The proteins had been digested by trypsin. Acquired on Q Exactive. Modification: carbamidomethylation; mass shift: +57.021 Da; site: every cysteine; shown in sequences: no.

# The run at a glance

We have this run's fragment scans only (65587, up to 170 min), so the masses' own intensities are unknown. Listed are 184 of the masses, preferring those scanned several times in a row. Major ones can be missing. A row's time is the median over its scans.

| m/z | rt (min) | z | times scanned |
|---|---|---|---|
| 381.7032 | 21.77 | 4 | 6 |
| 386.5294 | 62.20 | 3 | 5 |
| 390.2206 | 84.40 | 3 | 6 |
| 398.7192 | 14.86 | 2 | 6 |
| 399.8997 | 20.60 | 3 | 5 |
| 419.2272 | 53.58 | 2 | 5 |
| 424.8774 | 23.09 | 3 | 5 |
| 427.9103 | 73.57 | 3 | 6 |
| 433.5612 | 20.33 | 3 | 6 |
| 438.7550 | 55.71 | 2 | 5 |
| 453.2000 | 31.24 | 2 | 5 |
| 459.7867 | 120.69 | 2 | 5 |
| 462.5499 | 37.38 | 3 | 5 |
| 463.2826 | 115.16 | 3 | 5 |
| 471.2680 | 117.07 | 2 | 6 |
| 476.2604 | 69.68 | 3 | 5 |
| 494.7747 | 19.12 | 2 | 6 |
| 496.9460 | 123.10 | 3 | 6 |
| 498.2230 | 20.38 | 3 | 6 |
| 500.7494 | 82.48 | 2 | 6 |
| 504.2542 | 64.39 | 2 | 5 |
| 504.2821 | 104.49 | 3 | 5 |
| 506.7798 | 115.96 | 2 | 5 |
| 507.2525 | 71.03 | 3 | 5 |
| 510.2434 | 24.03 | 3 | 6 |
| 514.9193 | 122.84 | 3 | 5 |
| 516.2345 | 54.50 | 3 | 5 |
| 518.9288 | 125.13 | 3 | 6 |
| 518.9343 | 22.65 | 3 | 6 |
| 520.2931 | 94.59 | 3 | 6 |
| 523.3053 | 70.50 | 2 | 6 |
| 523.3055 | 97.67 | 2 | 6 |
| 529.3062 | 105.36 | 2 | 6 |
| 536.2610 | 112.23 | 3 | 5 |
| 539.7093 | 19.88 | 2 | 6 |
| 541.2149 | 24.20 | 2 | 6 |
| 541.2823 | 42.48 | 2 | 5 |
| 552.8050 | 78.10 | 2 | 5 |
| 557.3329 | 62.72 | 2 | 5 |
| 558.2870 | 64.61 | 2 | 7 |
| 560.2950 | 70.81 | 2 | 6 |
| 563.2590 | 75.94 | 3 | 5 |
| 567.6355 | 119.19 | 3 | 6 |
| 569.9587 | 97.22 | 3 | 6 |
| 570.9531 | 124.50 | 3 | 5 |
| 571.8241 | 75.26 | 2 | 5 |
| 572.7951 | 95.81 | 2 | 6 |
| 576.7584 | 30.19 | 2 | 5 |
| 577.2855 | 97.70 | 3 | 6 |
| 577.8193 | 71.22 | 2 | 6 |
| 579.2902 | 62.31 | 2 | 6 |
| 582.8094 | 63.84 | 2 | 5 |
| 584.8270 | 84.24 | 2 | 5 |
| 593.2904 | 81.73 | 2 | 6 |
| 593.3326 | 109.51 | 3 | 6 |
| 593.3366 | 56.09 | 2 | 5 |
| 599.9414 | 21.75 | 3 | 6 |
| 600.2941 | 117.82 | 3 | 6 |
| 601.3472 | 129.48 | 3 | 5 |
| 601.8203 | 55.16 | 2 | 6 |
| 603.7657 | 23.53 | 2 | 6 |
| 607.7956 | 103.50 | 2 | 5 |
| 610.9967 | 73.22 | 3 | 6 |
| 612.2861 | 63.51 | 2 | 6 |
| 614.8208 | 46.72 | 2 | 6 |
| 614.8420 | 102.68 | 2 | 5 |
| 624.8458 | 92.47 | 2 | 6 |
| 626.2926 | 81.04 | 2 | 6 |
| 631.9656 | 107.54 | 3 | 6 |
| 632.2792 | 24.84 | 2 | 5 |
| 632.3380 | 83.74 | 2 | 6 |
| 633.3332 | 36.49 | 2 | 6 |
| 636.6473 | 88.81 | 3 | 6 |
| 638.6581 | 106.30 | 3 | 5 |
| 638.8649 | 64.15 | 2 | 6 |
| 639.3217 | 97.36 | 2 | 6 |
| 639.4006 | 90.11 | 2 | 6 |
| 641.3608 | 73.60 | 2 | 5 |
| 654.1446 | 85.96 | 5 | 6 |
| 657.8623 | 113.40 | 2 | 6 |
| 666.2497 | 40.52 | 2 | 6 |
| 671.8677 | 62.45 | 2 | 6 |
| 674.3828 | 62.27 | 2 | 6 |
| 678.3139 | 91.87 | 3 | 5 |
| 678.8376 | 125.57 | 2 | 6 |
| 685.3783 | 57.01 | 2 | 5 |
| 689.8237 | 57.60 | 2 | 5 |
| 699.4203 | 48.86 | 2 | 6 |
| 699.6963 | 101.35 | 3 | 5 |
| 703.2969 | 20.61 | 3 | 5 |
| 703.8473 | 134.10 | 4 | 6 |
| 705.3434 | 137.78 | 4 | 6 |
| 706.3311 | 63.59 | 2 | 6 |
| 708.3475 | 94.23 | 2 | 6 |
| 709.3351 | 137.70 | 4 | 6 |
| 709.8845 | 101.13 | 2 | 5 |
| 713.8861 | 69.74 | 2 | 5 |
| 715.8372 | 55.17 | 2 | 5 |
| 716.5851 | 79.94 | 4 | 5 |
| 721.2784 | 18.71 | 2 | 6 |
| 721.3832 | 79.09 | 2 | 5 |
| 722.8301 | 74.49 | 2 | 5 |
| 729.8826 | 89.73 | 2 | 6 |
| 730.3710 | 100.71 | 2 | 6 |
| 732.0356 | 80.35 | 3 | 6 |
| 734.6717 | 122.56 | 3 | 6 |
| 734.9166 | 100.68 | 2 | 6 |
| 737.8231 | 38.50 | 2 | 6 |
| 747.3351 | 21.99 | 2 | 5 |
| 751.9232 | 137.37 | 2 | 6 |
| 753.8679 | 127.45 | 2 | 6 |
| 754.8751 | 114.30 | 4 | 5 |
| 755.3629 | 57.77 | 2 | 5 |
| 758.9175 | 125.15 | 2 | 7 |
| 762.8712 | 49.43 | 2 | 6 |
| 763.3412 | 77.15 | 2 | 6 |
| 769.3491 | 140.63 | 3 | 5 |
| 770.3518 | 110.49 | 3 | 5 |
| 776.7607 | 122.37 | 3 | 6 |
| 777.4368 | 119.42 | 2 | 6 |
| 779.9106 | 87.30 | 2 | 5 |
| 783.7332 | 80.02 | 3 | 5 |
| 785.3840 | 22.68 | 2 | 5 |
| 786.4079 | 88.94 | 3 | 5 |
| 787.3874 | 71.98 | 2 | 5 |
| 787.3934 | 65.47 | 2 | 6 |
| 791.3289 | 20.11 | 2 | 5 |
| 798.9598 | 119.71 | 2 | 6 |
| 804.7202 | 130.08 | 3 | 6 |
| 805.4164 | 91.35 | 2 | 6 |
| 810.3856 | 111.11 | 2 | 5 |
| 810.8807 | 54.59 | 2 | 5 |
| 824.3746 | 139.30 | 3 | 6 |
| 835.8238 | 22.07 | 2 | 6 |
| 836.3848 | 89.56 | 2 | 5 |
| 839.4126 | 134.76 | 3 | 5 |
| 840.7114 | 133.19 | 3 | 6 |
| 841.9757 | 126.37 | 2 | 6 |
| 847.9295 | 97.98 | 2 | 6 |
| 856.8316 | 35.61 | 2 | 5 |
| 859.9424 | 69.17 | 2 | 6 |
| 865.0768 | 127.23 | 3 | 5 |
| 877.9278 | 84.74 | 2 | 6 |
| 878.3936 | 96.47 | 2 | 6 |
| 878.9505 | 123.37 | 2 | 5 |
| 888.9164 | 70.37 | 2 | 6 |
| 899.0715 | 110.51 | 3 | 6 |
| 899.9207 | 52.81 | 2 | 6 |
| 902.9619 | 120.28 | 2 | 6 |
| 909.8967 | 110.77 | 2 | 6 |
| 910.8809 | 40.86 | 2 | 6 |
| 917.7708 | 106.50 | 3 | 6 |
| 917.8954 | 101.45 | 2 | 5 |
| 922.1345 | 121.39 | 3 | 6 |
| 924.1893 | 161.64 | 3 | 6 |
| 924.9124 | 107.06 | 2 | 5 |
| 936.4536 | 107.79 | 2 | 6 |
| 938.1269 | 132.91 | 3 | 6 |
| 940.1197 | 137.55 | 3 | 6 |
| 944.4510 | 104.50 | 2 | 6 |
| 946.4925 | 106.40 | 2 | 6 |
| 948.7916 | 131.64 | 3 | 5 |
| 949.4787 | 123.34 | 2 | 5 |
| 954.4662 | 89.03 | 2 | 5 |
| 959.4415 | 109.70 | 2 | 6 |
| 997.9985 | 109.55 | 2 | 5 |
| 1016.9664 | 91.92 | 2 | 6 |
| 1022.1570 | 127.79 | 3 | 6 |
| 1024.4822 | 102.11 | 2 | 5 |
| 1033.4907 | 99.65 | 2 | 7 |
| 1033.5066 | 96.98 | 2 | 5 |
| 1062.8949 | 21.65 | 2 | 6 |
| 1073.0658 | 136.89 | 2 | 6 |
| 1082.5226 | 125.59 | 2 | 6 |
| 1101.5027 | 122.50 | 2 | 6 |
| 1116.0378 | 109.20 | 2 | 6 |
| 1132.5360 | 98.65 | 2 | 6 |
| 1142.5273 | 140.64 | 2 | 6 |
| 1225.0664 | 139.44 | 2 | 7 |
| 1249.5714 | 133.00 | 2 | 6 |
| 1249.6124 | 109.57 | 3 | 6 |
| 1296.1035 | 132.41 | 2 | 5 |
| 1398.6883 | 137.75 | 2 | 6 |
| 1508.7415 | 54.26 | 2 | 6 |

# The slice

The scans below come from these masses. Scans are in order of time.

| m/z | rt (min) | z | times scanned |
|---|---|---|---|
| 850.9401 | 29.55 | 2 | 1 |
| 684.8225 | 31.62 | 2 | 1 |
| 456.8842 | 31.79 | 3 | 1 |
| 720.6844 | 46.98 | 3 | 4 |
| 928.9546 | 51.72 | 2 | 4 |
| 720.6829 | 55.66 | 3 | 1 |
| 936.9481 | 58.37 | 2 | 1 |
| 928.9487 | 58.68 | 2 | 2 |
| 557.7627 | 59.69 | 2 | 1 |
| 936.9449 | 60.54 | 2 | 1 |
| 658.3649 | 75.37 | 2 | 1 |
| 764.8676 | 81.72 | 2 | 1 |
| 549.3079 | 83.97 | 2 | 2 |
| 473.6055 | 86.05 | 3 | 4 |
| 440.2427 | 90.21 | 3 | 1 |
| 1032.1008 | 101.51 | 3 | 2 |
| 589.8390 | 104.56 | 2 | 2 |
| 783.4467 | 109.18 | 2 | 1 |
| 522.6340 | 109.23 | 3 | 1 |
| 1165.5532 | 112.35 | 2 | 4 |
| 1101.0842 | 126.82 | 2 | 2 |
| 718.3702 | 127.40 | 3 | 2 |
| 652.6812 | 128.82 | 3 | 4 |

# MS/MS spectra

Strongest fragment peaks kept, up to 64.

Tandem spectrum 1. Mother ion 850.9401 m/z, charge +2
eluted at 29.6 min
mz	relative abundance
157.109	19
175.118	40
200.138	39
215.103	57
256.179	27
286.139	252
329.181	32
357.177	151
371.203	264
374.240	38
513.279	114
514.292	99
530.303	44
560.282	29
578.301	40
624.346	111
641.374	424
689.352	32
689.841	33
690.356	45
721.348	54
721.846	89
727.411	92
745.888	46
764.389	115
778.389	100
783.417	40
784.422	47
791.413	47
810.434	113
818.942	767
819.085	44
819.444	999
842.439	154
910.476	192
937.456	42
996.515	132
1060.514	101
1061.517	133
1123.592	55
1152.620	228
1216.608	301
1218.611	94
Match: RVDAAKPGDNVGM[+15.9949]NIK
Reliability: 0.99
Also possible: -
What each peak is:
  374.24 y3
  578.30 y5
  791.41 y7
  1060.51 y10
  256.18 b2
  371.20 b3
  513.28 b5
  641.37 b6
  910.48 b9
  1123.59 b11
  721.35 b14(2+)
  727.41 y7-64
  996.52 y10-64
  764.39 y15-17(2+)
  624.35 b6-17
  818.94 prec-64(2+)
  842.44 prec-17(2+)
  286.14 VDA internal
  357.18 VDAA internal
  721.85 b14(2+) iso1
  819.44 prec-64(2+) iso1
  1061.52 y10 iso1

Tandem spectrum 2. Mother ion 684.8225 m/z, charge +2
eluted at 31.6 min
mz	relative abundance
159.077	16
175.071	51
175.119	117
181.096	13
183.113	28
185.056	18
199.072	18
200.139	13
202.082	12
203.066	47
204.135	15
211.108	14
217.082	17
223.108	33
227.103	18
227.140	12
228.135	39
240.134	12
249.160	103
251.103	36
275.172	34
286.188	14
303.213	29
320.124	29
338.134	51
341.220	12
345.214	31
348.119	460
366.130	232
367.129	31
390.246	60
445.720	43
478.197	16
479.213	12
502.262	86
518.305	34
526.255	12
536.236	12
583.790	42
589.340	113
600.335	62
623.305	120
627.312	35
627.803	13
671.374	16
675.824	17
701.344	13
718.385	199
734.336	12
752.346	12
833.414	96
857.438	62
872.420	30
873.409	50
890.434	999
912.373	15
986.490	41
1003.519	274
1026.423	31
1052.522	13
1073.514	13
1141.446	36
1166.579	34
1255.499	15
Match: DSYIGDEAQSKR
Reliability: 0.99
Also possible: -
What each peak is:
  175.12 y1
  303.21 y2
  390.25 y3
  518.31 y4
  589.34 y5
  718.39 y6
  833.41 y7
  890.43 y8
  445.72 y8(2+)
  1003.52 y9
  502.26 y9(2+)
  1166.58 y10
  583.79 y10(2+)
  627.31 y11(2+)
  203.07 b2
  366.13 b3
  479.21 b4
  536.24 b5
  286.19 y2-17
  872.42 y8-18
  873.41 y8-17
  986.49 y9-17
  185.06 b2-18
  348.12 b3-18
  175.07 a2
  338.13 a3
  675.82 prec-18(2+)
  223.11 SY-28 internal
  251.10 SY internal

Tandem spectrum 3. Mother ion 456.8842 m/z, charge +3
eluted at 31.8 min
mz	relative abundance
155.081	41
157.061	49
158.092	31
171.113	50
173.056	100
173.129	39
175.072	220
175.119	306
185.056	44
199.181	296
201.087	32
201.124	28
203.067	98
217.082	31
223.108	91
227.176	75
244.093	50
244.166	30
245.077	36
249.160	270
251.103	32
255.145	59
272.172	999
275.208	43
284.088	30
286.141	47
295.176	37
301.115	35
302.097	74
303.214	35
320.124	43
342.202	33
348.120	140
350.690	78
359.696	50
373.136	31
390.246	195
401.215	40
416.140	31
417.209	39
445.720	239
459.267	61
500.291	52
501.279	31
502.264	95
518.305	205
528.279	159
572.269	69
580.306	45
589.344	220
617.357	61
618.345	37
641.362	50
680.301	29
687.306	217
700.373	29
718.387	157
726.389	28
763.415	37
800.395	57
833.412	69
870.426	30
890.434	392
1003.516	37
The same neutral mass as scan 2, in a different charge state and at about the same time. The peaks in common include scan 2's y4, y5, y6, y7, y8, y8(2+), y9 and y9(2+).
Match: DSYIGDEAQSKR
Reliability: 0.99
Also possible: -
What each peak is:
  175.12 y1
  303.21 y2
  390.25 y3
  518.31 y4
  589.34 y5
  295.18 y5(2+)
  718.39 y6
  359.70 y6(2+)
  833.41 y7
  417.21 y7(2+)
  890.43 y8
  445.72 y8(2+)
  1003.52 y9
  502.26 y9(2+)
  203.07 b2
  158.09 y1-17
  500.29 y4-18
  501.28 y4-17
  700.37 y6-18
  350.69 y6-18(2+)
  185.06 b2-18
  348.12 b3-18
  175.07 a2
  171.11 IG internal
  173.06 GD internal
  201.09 EA internal
  217.08 DE-28 internal
  223.11 SY-28 internal
  245.08 DE internal
  251.10 SY internal
  284.09 GDE-18 internal
  286.14 IGD internal
  302.10 GDE internal
  373.14 GDEA internal

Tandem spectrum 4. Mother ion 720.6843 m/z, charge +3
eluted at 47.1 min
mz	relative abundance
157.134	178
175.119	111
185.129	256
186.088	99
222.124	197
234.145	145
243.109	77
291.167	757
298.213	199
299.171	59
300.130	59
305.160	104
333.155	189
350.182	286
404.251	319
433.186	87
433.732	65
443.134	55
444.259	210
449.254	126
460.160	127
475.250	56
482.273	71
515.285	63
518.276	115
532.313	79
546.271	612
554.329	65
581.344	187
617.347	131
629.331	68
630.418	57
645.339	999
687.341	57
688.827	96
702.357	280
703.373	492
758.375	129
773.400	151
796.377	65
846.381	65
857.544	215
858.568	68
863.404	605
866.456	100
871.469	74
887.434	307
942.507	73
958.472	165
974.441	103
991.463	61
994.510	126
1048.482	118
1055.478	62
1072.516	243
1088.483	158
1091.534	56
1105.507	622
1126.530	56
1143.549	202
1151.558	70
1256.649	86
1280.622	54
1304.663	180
Match: M[+15.9949]REIVHMQAGQCGNQIGSK
Reliability: 0.90
Also possible: -
What each peak is:
  234.15 y2
  291.17 y3
  404.25 y4
  532.31 y5
  703.37 y7
  863.40 y8
  991.46 y9
  1048.48 y10
  433.19 b3
  546.27 b4
  645.34 b5
  515.29 y5-17
  629.33 y6-17
  846.38 y8-17
  974.44 y9-17
  482.27 b4-64
  581.34 b5-64
  518.28 a4
  617.35 a5
  186.09 GQ internal
  243.11 NQ internal
  299.17 QIG internal
  300.13 GNQ internal
  460.16 QCGN internal

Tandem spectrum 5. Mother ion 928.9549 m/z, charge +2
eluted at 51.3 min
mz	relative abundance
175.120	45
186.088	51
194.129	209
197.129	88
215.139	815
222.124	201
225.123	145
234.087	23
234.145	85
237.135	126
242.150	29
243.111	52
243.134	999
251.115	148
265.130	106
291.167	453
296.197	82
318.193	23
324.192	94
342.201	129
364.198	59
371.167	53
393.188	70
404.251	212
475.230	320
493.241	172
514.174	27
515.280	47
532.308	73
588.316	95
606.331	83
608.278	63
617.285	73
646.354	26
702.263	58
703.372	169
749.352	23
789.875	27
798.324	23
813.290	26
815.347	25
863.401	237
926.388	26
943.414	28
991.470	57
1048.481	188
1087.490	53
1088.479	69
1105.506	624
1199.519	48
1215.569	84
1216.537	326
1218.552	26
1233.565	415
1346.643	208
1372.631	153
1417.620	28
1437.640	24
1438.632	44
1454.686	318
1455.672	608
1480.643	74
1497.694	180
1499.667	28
Against scan 4, the neutral mass is about 303.14 Da lighter. The peaks in common include scan 4's y2, y3, y4, y5, y7, y8, y9 and y10. Moved by the same mass: scan 4's b4 to 243.13 (b2 here), b5 to 342.20 (b3 here).
Match: EIVHMQAGQCGNQIGSK
Reliability: 0.90
Also possible: -
What each peak is:
  234.15 y2
  291.17 y3
  404.25 y4
  532.31 y5
  646.35 y6
  703.37 y7
  863.40 y8
  991.47 y9
  1048.48 y10
  243.13 b2
  342.20 b3
  515.28 y5-17
  1497.69 y14-18
  225.12 b2-18
  324.19 b3-18
  215.14 a2
  186.09 GQ internal
  237.14 VH internal
  242.15 QI internal
  243.11 NQ internal

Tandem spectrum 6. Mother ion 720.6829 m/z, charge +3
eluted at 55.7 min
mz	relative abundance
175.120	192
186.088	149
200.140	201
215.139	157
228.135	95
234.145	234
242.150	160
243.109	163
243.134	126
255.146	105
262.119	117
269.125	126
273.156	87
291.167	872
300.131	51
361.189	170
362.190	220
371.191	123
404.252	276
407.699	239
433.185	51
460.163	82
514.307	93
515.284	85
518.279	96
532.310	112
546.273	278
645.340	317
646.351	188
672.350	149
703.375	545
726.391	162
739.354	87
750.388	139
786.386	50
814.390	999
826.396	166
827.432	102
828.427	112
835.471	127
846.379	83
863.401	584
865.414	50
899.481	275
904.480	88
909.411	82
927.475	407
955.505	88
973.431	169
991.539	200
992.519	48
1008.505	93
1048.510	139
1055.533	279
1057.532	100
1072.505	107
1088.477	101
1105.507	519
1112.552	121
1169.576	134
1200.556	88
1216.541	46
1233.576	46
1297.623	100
The same precursor as scan 4, but 9 min later. Shared peaks include that scan's b4, b5, y2, y3, y4, y5, y7 and y8.
Match: M[+15.9949]REIVHMQAGQCGNQIGSK
Reliability: 0.90
Also possible: -
What each peak is:
  234.15 y2
  291.17 y3
  404.25 y4
  532.31 y5
  646.35 y6
  703.38 y7
  863.40 y8
  433.19 b3
  546.27 b4
  645.34 b5
  1112.55 b9
  1169.58 b10
  1297.62 b11
  273.16 y3-18
  514.31 y5-18
  515.28 y5-17
  846.38 y8-17
  518.28 a4
  300.13 GNQ internal
  460.16 QCGN internal

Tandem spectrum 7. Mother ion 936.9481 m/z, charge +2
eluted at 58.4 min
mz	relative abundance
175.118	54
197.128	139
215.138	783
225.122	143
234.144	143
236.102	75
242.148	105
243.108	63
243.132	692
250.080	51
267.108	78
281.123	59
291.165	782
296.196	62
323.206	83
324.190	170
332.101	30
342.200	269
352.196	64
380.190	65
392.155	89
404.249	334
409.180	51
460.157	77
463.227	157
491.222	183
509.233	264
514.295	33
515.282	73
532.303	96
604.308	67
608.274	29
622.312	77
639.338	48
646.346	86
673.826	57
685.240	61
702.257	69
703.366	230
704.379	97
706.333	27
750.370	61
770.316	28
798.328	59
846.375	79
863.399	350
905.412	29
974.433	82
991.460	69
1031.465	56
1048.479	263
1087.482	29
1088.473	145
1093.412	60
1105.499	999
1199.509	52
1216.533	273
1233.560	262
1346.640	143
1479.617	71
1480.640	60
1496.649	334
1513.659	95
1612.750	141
Relative to scan 5, the neutral mass is about 15.99 Da heavier. Recurring here: scan 5's y3, y4, y5, y6, y7, y8, y9 and y10.
Match: EIVHM[+15.9949]QAGQCGNQIGSK
Reliability: 0.90
Also possible: -
What each peak is:
  234.14 y2
  291.17 y3
  404.25 y4
  532.30 y5
  646.35 y6
  703.37 y7
  863.40 y8
  991.46 y9
  1048.48 y10
  243.13 b2
  342.20 b3
  514.30 y5-18
  515.28 y5-17
  846.38 y8-17
  974.43 y9-17
  1513.66 y14-18
  225.12 b2-18
  324.19 b3-18
  215.14 a2
  242.15 QI internal
  243.11 NQ internal
  332.10 CGN internal
  460.16 QCGN internal

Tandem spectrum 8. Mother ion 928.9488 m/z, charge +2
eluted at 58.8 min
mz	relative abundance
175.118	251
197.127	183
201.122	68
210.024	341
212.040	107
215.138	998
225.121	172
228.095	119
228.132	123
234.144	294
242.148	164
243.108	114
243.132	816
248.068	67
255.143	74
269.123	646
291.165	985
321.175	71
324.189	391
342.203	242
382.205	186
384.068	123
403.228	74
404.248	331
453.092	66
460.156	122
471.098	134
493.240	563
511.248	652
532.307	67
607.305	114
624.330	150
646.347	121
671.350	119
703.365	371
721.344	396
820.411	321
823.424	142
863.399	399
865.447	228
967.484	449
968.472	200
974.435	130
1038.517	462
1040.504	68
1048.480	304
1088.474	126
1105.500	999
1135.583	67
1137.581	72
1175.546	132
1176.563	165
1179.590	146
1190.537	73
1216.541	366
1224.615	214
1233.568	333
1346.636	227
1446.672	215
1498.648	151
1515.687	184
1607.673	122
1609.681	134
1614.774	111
The same precursor as scan 5, but 8 min later. Shared peaks include scan 5's y2, y3, y4, y5, y6, y7, y8 and y10.
Match: EIVHMQAGQCGNQIGSK
Reliability: 0.98
Also possible: -
What each peak is:
  234.14 y2
  291.17 y3
  404.25 y4
  532.31 y5
  646.35 y6
  703.37 y7
  863.40 y8
  1048.48 y10
  1515.69 y14
  243.13 b2
  342.20 b3
  974.44 y9-17
  1498.65 y14-17
  225.12 b2-18
  324.19 b3-18
  215.14 a2
  460.16 QCGN internal

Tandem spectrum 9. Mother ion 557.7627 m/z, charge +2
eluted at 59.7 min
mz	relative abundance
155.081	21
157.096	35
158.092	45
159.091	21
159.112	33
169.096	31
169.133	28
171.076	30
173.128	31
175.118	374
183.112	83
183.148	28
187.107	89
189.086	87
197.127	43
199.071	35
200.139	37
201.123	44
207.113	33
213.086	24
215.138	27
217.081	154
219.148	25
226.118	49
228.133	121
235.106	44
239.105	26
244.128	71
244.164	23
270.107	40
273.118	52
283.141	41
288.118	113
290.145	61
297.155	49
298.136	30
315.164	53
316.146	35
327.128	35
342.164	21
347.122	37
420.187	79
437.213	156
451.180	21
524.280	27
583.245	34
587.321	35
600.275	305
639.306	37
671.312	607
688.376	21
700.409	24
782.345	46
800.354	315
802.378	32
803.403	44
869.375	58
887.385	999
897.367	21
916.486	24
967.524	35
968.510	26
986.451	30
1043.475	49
Match: AGVSEAYFDR
Reliability: 0.99
Also possible: -
What each peak is:
  175.12 y1
  290.15 y2
  437.21 y3
  600.28 y4
  671.31 y5
  800.35 y6
  887.39 y7
  986.45 y8
  1043.48 y9
  228.13 b3
  315.16 b4
  158.09 y1-17
  273.12 y2-17
  420.19 y3-17
  583.25 y4-17
  782.35 y6-18
  869.38 y7-18
  297.16 b4-18
  200.14 a3
  157.10 GV internal
  159.11 VS-28 internal
  169.10 VS-18 internal
  187.11 VS internal
  189.09 SE-28 internal
  199.07 SE-18 internal
  207.11 AY-28 internal
  217.08 SE internal
  226.12 GVS-18 internal
  235.11 AY internal
  244.13 GVS internal
  270.11 SEA-18 internal
  288.12 SEA internal
  298.14 VSE-18 internal
  316.15 VSE internal
  451.18 SEAY internal

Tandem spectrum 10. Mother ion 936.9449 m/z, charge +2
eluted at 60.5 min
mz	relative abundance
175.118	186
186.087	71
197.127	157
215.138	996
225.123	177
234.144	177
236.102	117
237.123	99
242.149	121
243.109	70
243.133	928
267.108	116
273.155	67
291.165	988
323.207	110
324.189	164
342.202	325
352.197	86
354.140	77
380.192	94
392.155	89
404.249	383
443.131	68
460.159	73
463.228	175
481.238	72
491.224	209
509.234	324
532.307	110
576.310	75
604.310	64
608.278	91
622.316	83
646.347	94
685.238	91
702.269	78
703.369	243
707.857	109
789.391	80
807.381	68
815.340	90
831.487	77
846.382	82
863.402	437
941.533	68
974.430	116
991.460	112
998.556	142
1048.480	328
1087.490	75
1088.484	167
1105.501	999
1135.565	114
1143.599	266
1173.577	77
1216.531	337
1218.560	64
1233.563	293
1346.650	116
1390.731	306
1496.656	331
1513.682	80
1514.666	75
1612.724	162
Same precursor as scan 7, but 2 min later. The peaks in common include scan 7's y3, y4, y5, y6, y7, y8, y9 and y10.
Match: EIVHM[+15.9949]QAGQCGNQIGSK
Reliability: 0.99
Also possible: -
What each peak is:
  234.14 y2
  291.17 y3
  404.25 y4
  532.31 y5
  646.35 y6
  703.37 y7
  863.40 y8
  991.46 y9
  1048.48 y10
  243.13 b2
  342.20 b3
  273.16 y3-18
  846.38 y8-17
  974.43 y9-17
  1612.72 y15-18
  225.12 b2-18
  324.19 b3-18
  608.28 b5-18
  807.38 b7-18
  215.14 a2
  186.09 GQ internal
  242.15 QI internal
  243.11 NQ internal
  460.16 QCGN internal

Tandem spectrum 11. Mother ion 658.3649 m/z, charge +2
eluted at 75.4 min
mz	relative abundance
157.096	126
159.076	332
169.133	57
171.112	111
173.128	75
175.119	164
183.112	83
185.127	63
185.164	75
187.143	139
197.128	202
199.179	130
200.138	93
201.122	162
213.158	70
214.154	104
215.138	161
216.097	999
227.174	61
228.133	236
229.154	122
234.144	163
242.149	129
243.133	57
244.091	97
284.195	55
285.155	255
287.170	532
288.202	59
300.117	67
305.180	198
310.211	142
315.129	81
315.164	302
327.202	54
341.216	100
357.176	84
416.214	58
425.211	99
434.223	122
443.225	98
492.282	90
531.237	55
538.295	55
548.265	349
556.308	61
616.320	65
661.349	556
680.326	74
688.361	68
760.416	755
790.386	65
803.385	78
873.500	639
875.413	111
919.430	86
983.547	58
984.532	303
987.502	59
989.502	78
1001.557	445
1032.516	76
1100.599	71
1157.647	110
Match: SAGVQIVLNEASK
Reliability: 0.99
Also possible: -
What each peak is:
  234.14 y2
  305.18 y3
  434.22 y4
  548.27 y5
  661.35 y6
  760.42 y7
  873.50 y8
  1001.56 y9
  1157.65 y11
  159.08 b2
  216.10 b3
  315.16 b4
  443.23 b5
  556.31 b6
  287.17 y3-18
  416.21 y4-18
  531.24 y5-17
  983.55 y9-18
  984.53 y9-17
  492.28 y9-18(2+)
  425.21 b5-18
  538.30 b6-18
  157.10 GV internal
  185.16 IV-28 internal
  200.14 VQ-28 internal
  213.16 IV internal
  214.15 QI-28 internal
  228.13 VQ internal
  242.15 QI internal
  244.09 NE internal
  285.16 GVQ internal
  315.13 NEA internal
  327.20 VLN internal
  341.22 VQI internal
  357.18 LNE internal

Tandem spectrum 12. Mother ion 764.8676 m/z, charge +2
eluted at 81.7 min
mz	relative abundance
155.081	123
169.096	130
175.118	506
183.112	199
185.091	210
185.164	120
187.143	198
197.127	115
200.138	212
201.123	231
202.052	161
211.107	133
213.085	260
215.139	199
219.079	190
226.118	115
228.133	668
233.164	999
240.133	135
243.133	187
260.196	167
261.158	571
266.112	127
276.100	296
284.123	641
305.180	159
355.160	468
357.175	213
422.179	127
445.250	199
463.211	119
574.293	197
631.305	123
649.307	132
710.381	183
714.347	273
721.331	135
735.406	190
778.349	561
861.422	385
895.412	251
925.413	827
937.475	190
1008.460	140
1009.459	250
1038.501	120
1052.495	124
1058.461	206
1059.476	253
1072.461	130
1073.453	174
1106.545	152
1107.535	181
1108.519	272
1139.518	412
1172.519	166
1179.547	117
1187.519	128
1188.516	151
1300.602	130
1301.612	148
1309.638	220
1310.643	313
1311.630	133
Match: AM[+15.9949]GLSDSDIYNGLR selected as M+1
Reliability: 0.85
Also possible: other [0.15]
What each peak is:
  175.12 y1
  735.41 y6
  937.48 y8
  1052.50 y9
  1139.52 y10
  1309.64 y12
  219.08 b2
  276.10 b3
  155.08 b2-64
  1310.64 y12 iso1

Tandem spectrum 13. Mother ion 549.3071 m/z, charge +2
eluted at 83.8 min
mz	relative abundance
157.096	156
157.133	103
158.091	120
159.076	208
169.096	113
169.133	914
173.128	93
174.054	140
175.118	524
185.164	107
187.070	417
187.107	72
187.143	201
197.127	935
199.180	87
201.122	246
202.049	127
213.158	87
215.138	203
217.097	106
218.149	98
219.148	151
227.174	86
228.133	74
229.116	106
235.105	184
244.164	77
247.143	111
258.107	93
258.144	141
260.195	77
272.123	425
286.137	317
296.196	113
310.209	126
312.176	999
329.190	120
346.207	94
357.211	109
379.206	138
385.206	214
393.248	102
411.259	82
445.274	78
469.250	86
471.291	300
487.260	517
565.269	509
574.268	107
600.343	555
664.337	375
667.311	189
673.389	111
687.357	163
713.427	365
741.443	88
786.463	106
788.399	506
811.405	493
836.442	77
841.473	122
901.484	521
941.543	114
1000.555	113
Match: PVITIFDHR
Reliability: 0.99
Also possible: -
What each peak is:
  175.12 y1
  312.18 y2
  574.27 y4
  687.36 y5
  788.40 y6
  901.48 y7
  1000.56 y8
  197.13 b2
  310.21 b3
  411.26 b4
  158.09 y1-17
  393.25 b4-18
  169.13 a2

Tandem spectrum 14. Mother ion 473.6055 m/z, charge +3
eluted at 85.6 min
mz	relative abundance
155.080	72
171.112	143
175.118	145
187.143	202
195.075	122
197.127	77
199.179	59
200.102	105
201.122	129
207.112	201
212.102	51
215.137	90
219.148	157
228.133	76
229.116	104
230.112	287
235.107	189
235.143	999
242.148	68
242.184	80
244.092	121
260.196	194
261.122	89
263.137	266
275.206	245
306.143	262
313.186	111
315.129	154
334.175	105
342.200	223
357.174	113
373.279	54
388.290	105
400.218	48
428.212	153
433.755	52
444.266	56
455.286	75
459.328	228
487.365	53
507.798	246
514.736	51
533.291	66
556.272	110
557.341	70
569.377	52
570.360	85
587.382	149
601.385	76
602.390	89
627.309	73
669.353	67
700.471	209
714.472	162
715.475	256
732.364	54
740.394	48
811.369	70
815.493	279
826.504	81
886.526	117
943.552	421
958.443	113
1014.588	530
Match: K[+42.0106]AYAQEALEILK
Reliability: 0.45
Also possible: [+42.0106]-KAYAQEALEILK [0.30]; other [0.25]
What each peak is (best match):
  260.20 y2
  373.28 y3
  187.14 y3(2+)
  815.49 y7
  943.55 y8
  1014.59 y9
  507.80 y9(2+)
  242.15 b2
  242.18 y2-18
  230.11 b4-17(2+)
  306.14 AYA internal

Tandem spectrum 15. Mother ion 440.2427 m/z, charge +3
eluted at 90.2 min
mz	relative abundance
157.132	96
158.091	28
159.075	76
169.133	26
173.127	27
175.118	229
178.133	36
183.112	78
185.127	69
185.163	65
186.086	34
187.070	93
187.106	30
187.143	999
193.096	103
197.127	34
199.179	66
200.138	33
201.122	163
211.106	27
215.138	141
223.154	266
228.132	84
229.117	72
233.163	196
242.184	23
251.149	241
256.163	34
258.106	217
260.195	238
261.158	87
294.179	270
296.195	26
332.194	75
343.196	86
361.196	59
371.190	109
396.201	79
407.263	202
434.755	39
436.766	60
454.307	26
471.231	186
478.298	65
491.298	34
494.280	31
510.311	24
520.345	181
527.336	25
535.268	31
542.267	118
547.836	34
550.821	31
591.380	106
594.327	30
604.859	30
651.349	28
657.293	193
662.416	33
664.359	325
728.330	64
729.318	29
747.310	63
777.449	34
Match: HIYGADAALFLK
Reliability: 0.99
Also possible: -
What each peak is:
  260.20 y2
  407.26 y3
  520.35 y4
  591.38 y5
  296.20 y5(2+)
  662.42 y6
  777.45 y7
  251.15 b2
  471.23 b4
  542.27 b5
  657.29 b6
  728.33 b7
  242.18 y2-18
  396.20 b3-18
  223.15 a2
  256.16 AAL internal
  258.11 ADA internal
  332.19 ALF internal
  371.19 DAAL internal

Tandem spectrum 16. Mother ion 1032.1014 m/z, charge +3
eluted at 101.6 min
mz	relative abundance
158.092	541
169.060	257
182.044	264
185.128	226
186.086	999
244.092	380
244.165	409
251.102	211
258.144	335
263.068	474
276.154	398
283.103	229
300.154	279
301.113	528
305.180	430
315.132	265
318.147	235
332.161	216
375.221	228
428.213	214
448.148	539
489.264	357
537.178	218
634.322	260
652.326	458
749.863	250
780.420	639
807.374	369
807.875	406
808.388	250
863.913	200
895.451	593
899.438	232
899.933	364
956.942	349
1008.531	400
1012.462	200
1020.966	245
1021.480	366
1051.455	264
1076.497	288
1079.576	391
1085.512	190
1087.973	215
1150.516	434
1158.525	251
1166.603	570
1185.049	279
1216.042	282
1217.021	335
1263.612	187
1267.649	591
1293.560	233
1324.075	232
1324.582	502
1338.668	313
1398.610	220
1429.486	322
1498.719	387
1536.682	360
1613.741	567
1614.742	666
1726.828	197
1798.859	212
Match: no peptide assigned

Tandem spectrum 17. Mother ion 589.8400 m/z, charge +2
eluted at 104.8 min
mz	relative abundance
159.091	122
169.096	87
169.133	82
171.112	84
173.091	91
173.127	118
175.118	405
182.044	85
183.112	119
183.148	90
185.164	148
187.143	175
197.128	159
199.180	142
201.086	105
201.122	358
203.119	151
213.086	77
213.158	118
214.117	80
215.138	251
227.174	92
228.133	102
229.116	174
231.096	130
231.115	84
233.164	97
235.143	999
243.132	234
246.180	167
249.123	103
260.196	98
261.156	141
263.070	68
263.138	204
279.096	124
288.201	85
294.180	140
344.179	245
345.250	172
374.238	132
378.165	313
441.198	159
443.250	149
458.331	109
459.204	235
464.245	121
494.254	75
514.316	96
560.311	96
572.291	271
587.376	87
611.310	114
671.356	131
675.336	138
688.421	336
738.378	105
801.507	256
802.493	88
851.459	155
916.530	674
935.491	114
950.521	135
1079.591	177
Match: none found

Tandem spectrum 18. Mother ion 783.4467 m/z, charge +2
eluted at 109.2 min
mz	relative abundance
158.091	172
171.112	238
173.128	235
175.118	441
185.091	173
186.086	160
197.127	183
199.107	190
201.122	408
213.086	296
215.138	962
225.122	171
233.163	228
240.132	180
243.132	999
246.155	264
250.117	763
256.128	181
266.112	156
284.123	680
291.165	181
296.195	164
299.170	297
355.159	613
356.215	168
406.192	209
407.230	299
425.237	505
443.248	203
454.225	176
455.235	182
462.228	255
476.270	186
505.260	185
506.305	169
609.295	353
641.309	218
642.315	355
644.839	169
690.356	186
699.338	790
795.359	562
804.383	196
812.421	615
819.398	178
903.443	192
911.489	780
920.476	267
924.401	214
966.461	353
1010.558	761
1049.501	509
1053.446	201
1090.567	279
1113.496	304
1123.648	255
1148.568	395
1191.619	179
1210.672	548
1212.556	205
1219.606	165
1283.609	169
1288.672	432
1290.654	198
Match: unassigned

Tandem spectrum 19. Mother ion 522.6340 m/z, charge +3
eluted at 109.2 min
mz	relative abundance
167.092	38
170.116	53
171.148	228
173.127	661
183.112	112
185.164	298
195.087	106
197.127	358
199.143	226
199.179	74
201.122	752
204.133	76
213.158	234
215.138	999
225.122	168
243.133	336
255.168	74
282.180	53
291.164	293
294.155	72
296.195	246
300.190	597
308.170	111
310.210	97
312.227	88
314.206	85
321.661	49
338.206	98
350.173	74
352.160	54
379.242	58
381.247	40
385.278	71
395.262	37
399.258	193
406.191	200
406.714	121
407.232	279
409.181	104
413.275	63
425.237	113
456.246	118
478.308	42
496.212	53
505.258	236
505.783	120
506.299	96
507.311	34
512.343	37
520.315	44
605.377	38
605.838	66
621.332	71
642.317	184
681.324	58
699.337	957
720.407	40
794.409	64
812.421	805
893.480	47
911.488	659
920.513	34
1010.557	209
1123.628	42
Match: no reliable match

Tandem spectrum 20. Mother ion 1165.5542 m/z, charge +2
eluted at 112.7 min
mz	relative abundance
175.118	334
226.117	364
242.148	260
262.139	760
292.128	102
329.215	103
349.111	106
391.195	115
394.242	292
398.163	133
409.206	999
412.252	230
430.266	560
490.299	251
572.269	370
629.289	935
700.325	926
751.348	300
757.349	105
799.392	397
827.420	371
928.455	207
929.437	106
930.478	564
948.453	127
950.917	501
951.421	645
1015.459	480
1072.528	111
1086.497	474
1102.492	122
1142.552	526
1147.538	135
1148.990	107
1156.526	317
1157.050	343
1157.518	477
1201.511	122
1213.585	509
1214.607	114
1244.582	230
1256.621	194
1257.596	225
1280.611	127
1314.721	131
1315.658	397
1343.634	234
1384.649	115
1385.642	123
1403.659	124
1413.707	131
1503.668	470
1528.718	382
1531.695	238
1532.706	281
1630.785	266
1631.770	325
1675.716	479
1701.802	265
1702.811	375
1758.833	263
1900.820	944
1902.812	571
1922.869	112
Match: KLSTPQGDCSGLASEVAGYFDK
Reliability: 0.99
Also possible: -
What each peak is:
  262.14 y2
  409.21 y3
  572.27 y4
  629.29 y5
  700.33 y6
  799.39 y7
  1015.46 y9
  1086.50 y10
  1256.62 y12
  1343.63 y13
  1503.67 y14
  1675.72 y16
  1900.82 y18
  950.92 y18(2+)
  329.22 b3
  430.27 b4
  827.42 b8
  1244.58 b12
  1531.70 b15
  1630.79 b16
  1701.80 b17
  1758.83 b18
  391.20 y3-18
  412.25 b4-18
  1384.65 b14-18
  1385.64 b14-17
  757.35 b15-18(2+)
  1156.53 prec-18(2+)
  1157.05 prec-17(2+)
  226.12 PQ internal
  242.15 GLA internal
  292.13 AGY internal
  398.16 PQGD internal
  951.42 y18(2+) iso1
  1532.71 b15 iso1
  1702.81 b17 iso1

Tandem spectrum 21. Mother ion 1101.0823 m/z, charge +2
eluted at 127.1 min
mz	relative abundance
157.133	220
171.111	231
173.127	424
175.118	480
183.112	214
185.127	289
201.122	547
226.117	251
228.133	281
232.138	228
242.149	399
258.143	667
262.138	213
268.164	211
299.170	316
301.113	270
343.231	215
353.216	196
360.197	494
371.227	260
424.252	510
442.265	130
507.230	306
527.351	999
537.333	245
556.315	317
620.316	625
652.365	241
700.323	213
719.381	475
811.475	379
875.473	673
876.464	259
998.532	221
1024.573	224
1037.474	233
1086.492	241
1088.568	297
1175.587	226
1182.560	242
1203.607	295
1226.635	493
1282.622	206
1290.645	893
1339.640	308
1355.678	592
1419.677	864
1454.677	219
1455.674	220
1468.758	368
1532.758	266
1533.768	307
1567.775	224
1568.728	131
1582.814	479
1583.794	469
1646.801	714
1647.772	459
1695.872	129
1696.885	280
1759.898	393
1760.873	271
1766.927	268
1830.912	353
Match: LVASALNLQ[+0.9840]SNKIM[+15.9949]CHTKR
Reliability: 0.80
Also possible: LVASALNLQ[+0.9840]SNKIMCH[+15.9949]TKR [0.05]
What each peak is (best match):
  175.12 y1
  1203.61 y9
  1290.65 y10
  1419.68 y11
  1532.76 y12
  1646.80 y13
  1759.90 y14
  1830.91 y15
  371.23 b4
  442.27 b5
  998.53 b10
  1226.64 y10-64
  1355.68 y11-64
  1468.76 y12-64
  1766.93 y15-64
  353.22 b4-18
  424.25 b5-18
  537.33 b6-18
  652.37 b7-17
  343.23 a4
  258.14 VAS internal
  299.17 ALN internal
  1533.77 y12 iso1

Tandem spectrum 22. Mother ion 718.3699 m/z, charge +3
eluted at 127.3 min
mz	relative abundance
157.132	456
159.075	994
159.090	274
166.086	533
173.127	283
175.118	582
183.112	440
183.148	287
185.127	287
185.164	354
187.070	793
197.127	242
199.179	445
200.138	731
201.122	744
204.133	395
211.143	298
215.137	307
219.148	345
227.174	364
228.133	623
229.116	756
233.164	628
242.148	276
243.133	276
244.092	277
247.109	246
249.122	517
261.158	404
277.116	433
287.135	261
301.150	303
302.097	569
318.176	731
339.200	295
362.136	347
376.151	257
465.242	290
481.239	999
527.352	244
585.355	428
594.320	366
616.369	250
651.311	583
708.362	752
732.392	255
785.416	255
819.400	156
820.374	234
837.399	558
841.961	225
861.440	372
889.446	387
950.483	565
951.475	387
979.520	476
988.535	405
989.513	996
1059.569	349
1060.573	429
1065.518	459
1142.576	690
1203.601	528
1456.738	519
Match: GEDLVHPIQVDLENLYNGK
Reliability: 0.99
Also possible: -
What each peak is:
  204.13 y2
  318.18 y3
  481.24 y4
  594.32 y5
  708.36 y6
  837.40 y7
  950.48 y8
  1065.52 y9
  187.07 b2
  302.10 b3
  651.31 b6
  861.44 b8
  989.51 b9
  1203.60 b11
  301.15 y3-17
  819.40 y7-18
  820.37 y7-17
  159.08 a2
  339.20 PIQ internal
  465.24 DLVH internal

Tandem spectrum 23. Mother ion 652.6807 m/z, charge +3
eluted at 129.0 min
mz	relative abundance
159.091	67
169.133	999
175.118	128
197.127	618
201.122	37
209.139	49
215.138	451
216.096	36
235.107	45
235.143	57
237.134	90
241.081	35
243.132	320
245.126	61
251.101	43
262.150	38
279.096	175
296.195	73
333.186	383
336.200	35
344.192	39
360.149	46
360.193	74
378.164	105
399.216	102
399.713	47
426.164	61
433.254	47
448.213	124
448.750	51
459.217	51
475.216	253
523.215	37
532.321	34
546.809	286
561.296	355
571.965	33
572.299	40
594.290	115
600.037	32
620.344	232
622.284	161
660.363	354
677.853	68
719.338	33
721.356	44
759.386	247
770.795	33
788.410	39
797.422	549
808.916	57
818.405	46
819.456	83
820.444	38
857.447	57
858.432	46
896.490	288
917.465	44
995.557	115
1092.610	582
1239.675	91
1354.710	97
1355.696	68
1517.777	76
Match: unassigned

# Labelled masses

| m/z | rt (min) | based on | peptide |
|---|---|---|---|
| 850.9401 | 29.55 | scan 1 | RVDAAKPGDNVGM[+15.9949]NIK |
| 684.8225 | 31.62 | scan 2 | DSYIGDEAQSKR |
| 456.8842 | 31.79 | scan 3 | DSYIGDEAQSKR |
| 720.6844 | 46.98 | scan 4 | M[+15.9949]REIVHMQAGQCGNQIGSK |
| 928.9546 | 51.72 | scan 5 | EIVHMQAGQCGNQIGSK |
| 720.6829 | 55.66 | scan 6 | M[+15.9949]REIVHMQAGQCGNQIGSK |
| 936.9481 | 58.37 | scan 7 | EIVHM[+15.9949]QAGQCGNQIGSK |
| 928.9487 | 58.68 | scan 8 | EIVHMQAGQCGNQIGSK |
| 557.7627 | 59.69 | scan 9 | AGVSEAYFDR |
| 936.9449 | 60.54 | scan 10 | EIVHM[+15.9949]QAGQCGNQIGSK |
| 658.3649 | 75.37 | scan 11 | SAGVQIVLNEASK |
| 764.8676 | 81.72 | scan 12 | AM[+15.9949]GLSDSDIYNGLR selected as M+1 |
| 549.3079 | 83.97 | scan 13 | PVITIFDHR |
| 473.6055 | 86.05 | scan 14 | K[+42.0106]AYAQEALEILK (only a guess) |
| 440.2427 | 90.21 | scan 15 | HIYGADAALFLK |
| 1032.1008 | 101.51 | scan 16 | no label |
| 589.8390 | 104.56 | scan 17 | no label |
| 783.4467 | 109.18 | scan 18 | no label |
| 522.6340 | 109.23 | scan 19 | no label |
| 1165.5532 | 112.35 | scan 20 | KLSTPQGDCSGLASEVAGYFDK |
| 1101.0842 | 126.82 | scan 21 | LVASALNLQ[+0.9840]SNKIM[+15.9949]CHTKR (site uncertain) |
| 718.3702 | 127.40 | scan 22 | GEDLVHPIQVDLENLYNGK |
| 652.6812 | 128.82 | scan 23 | no label |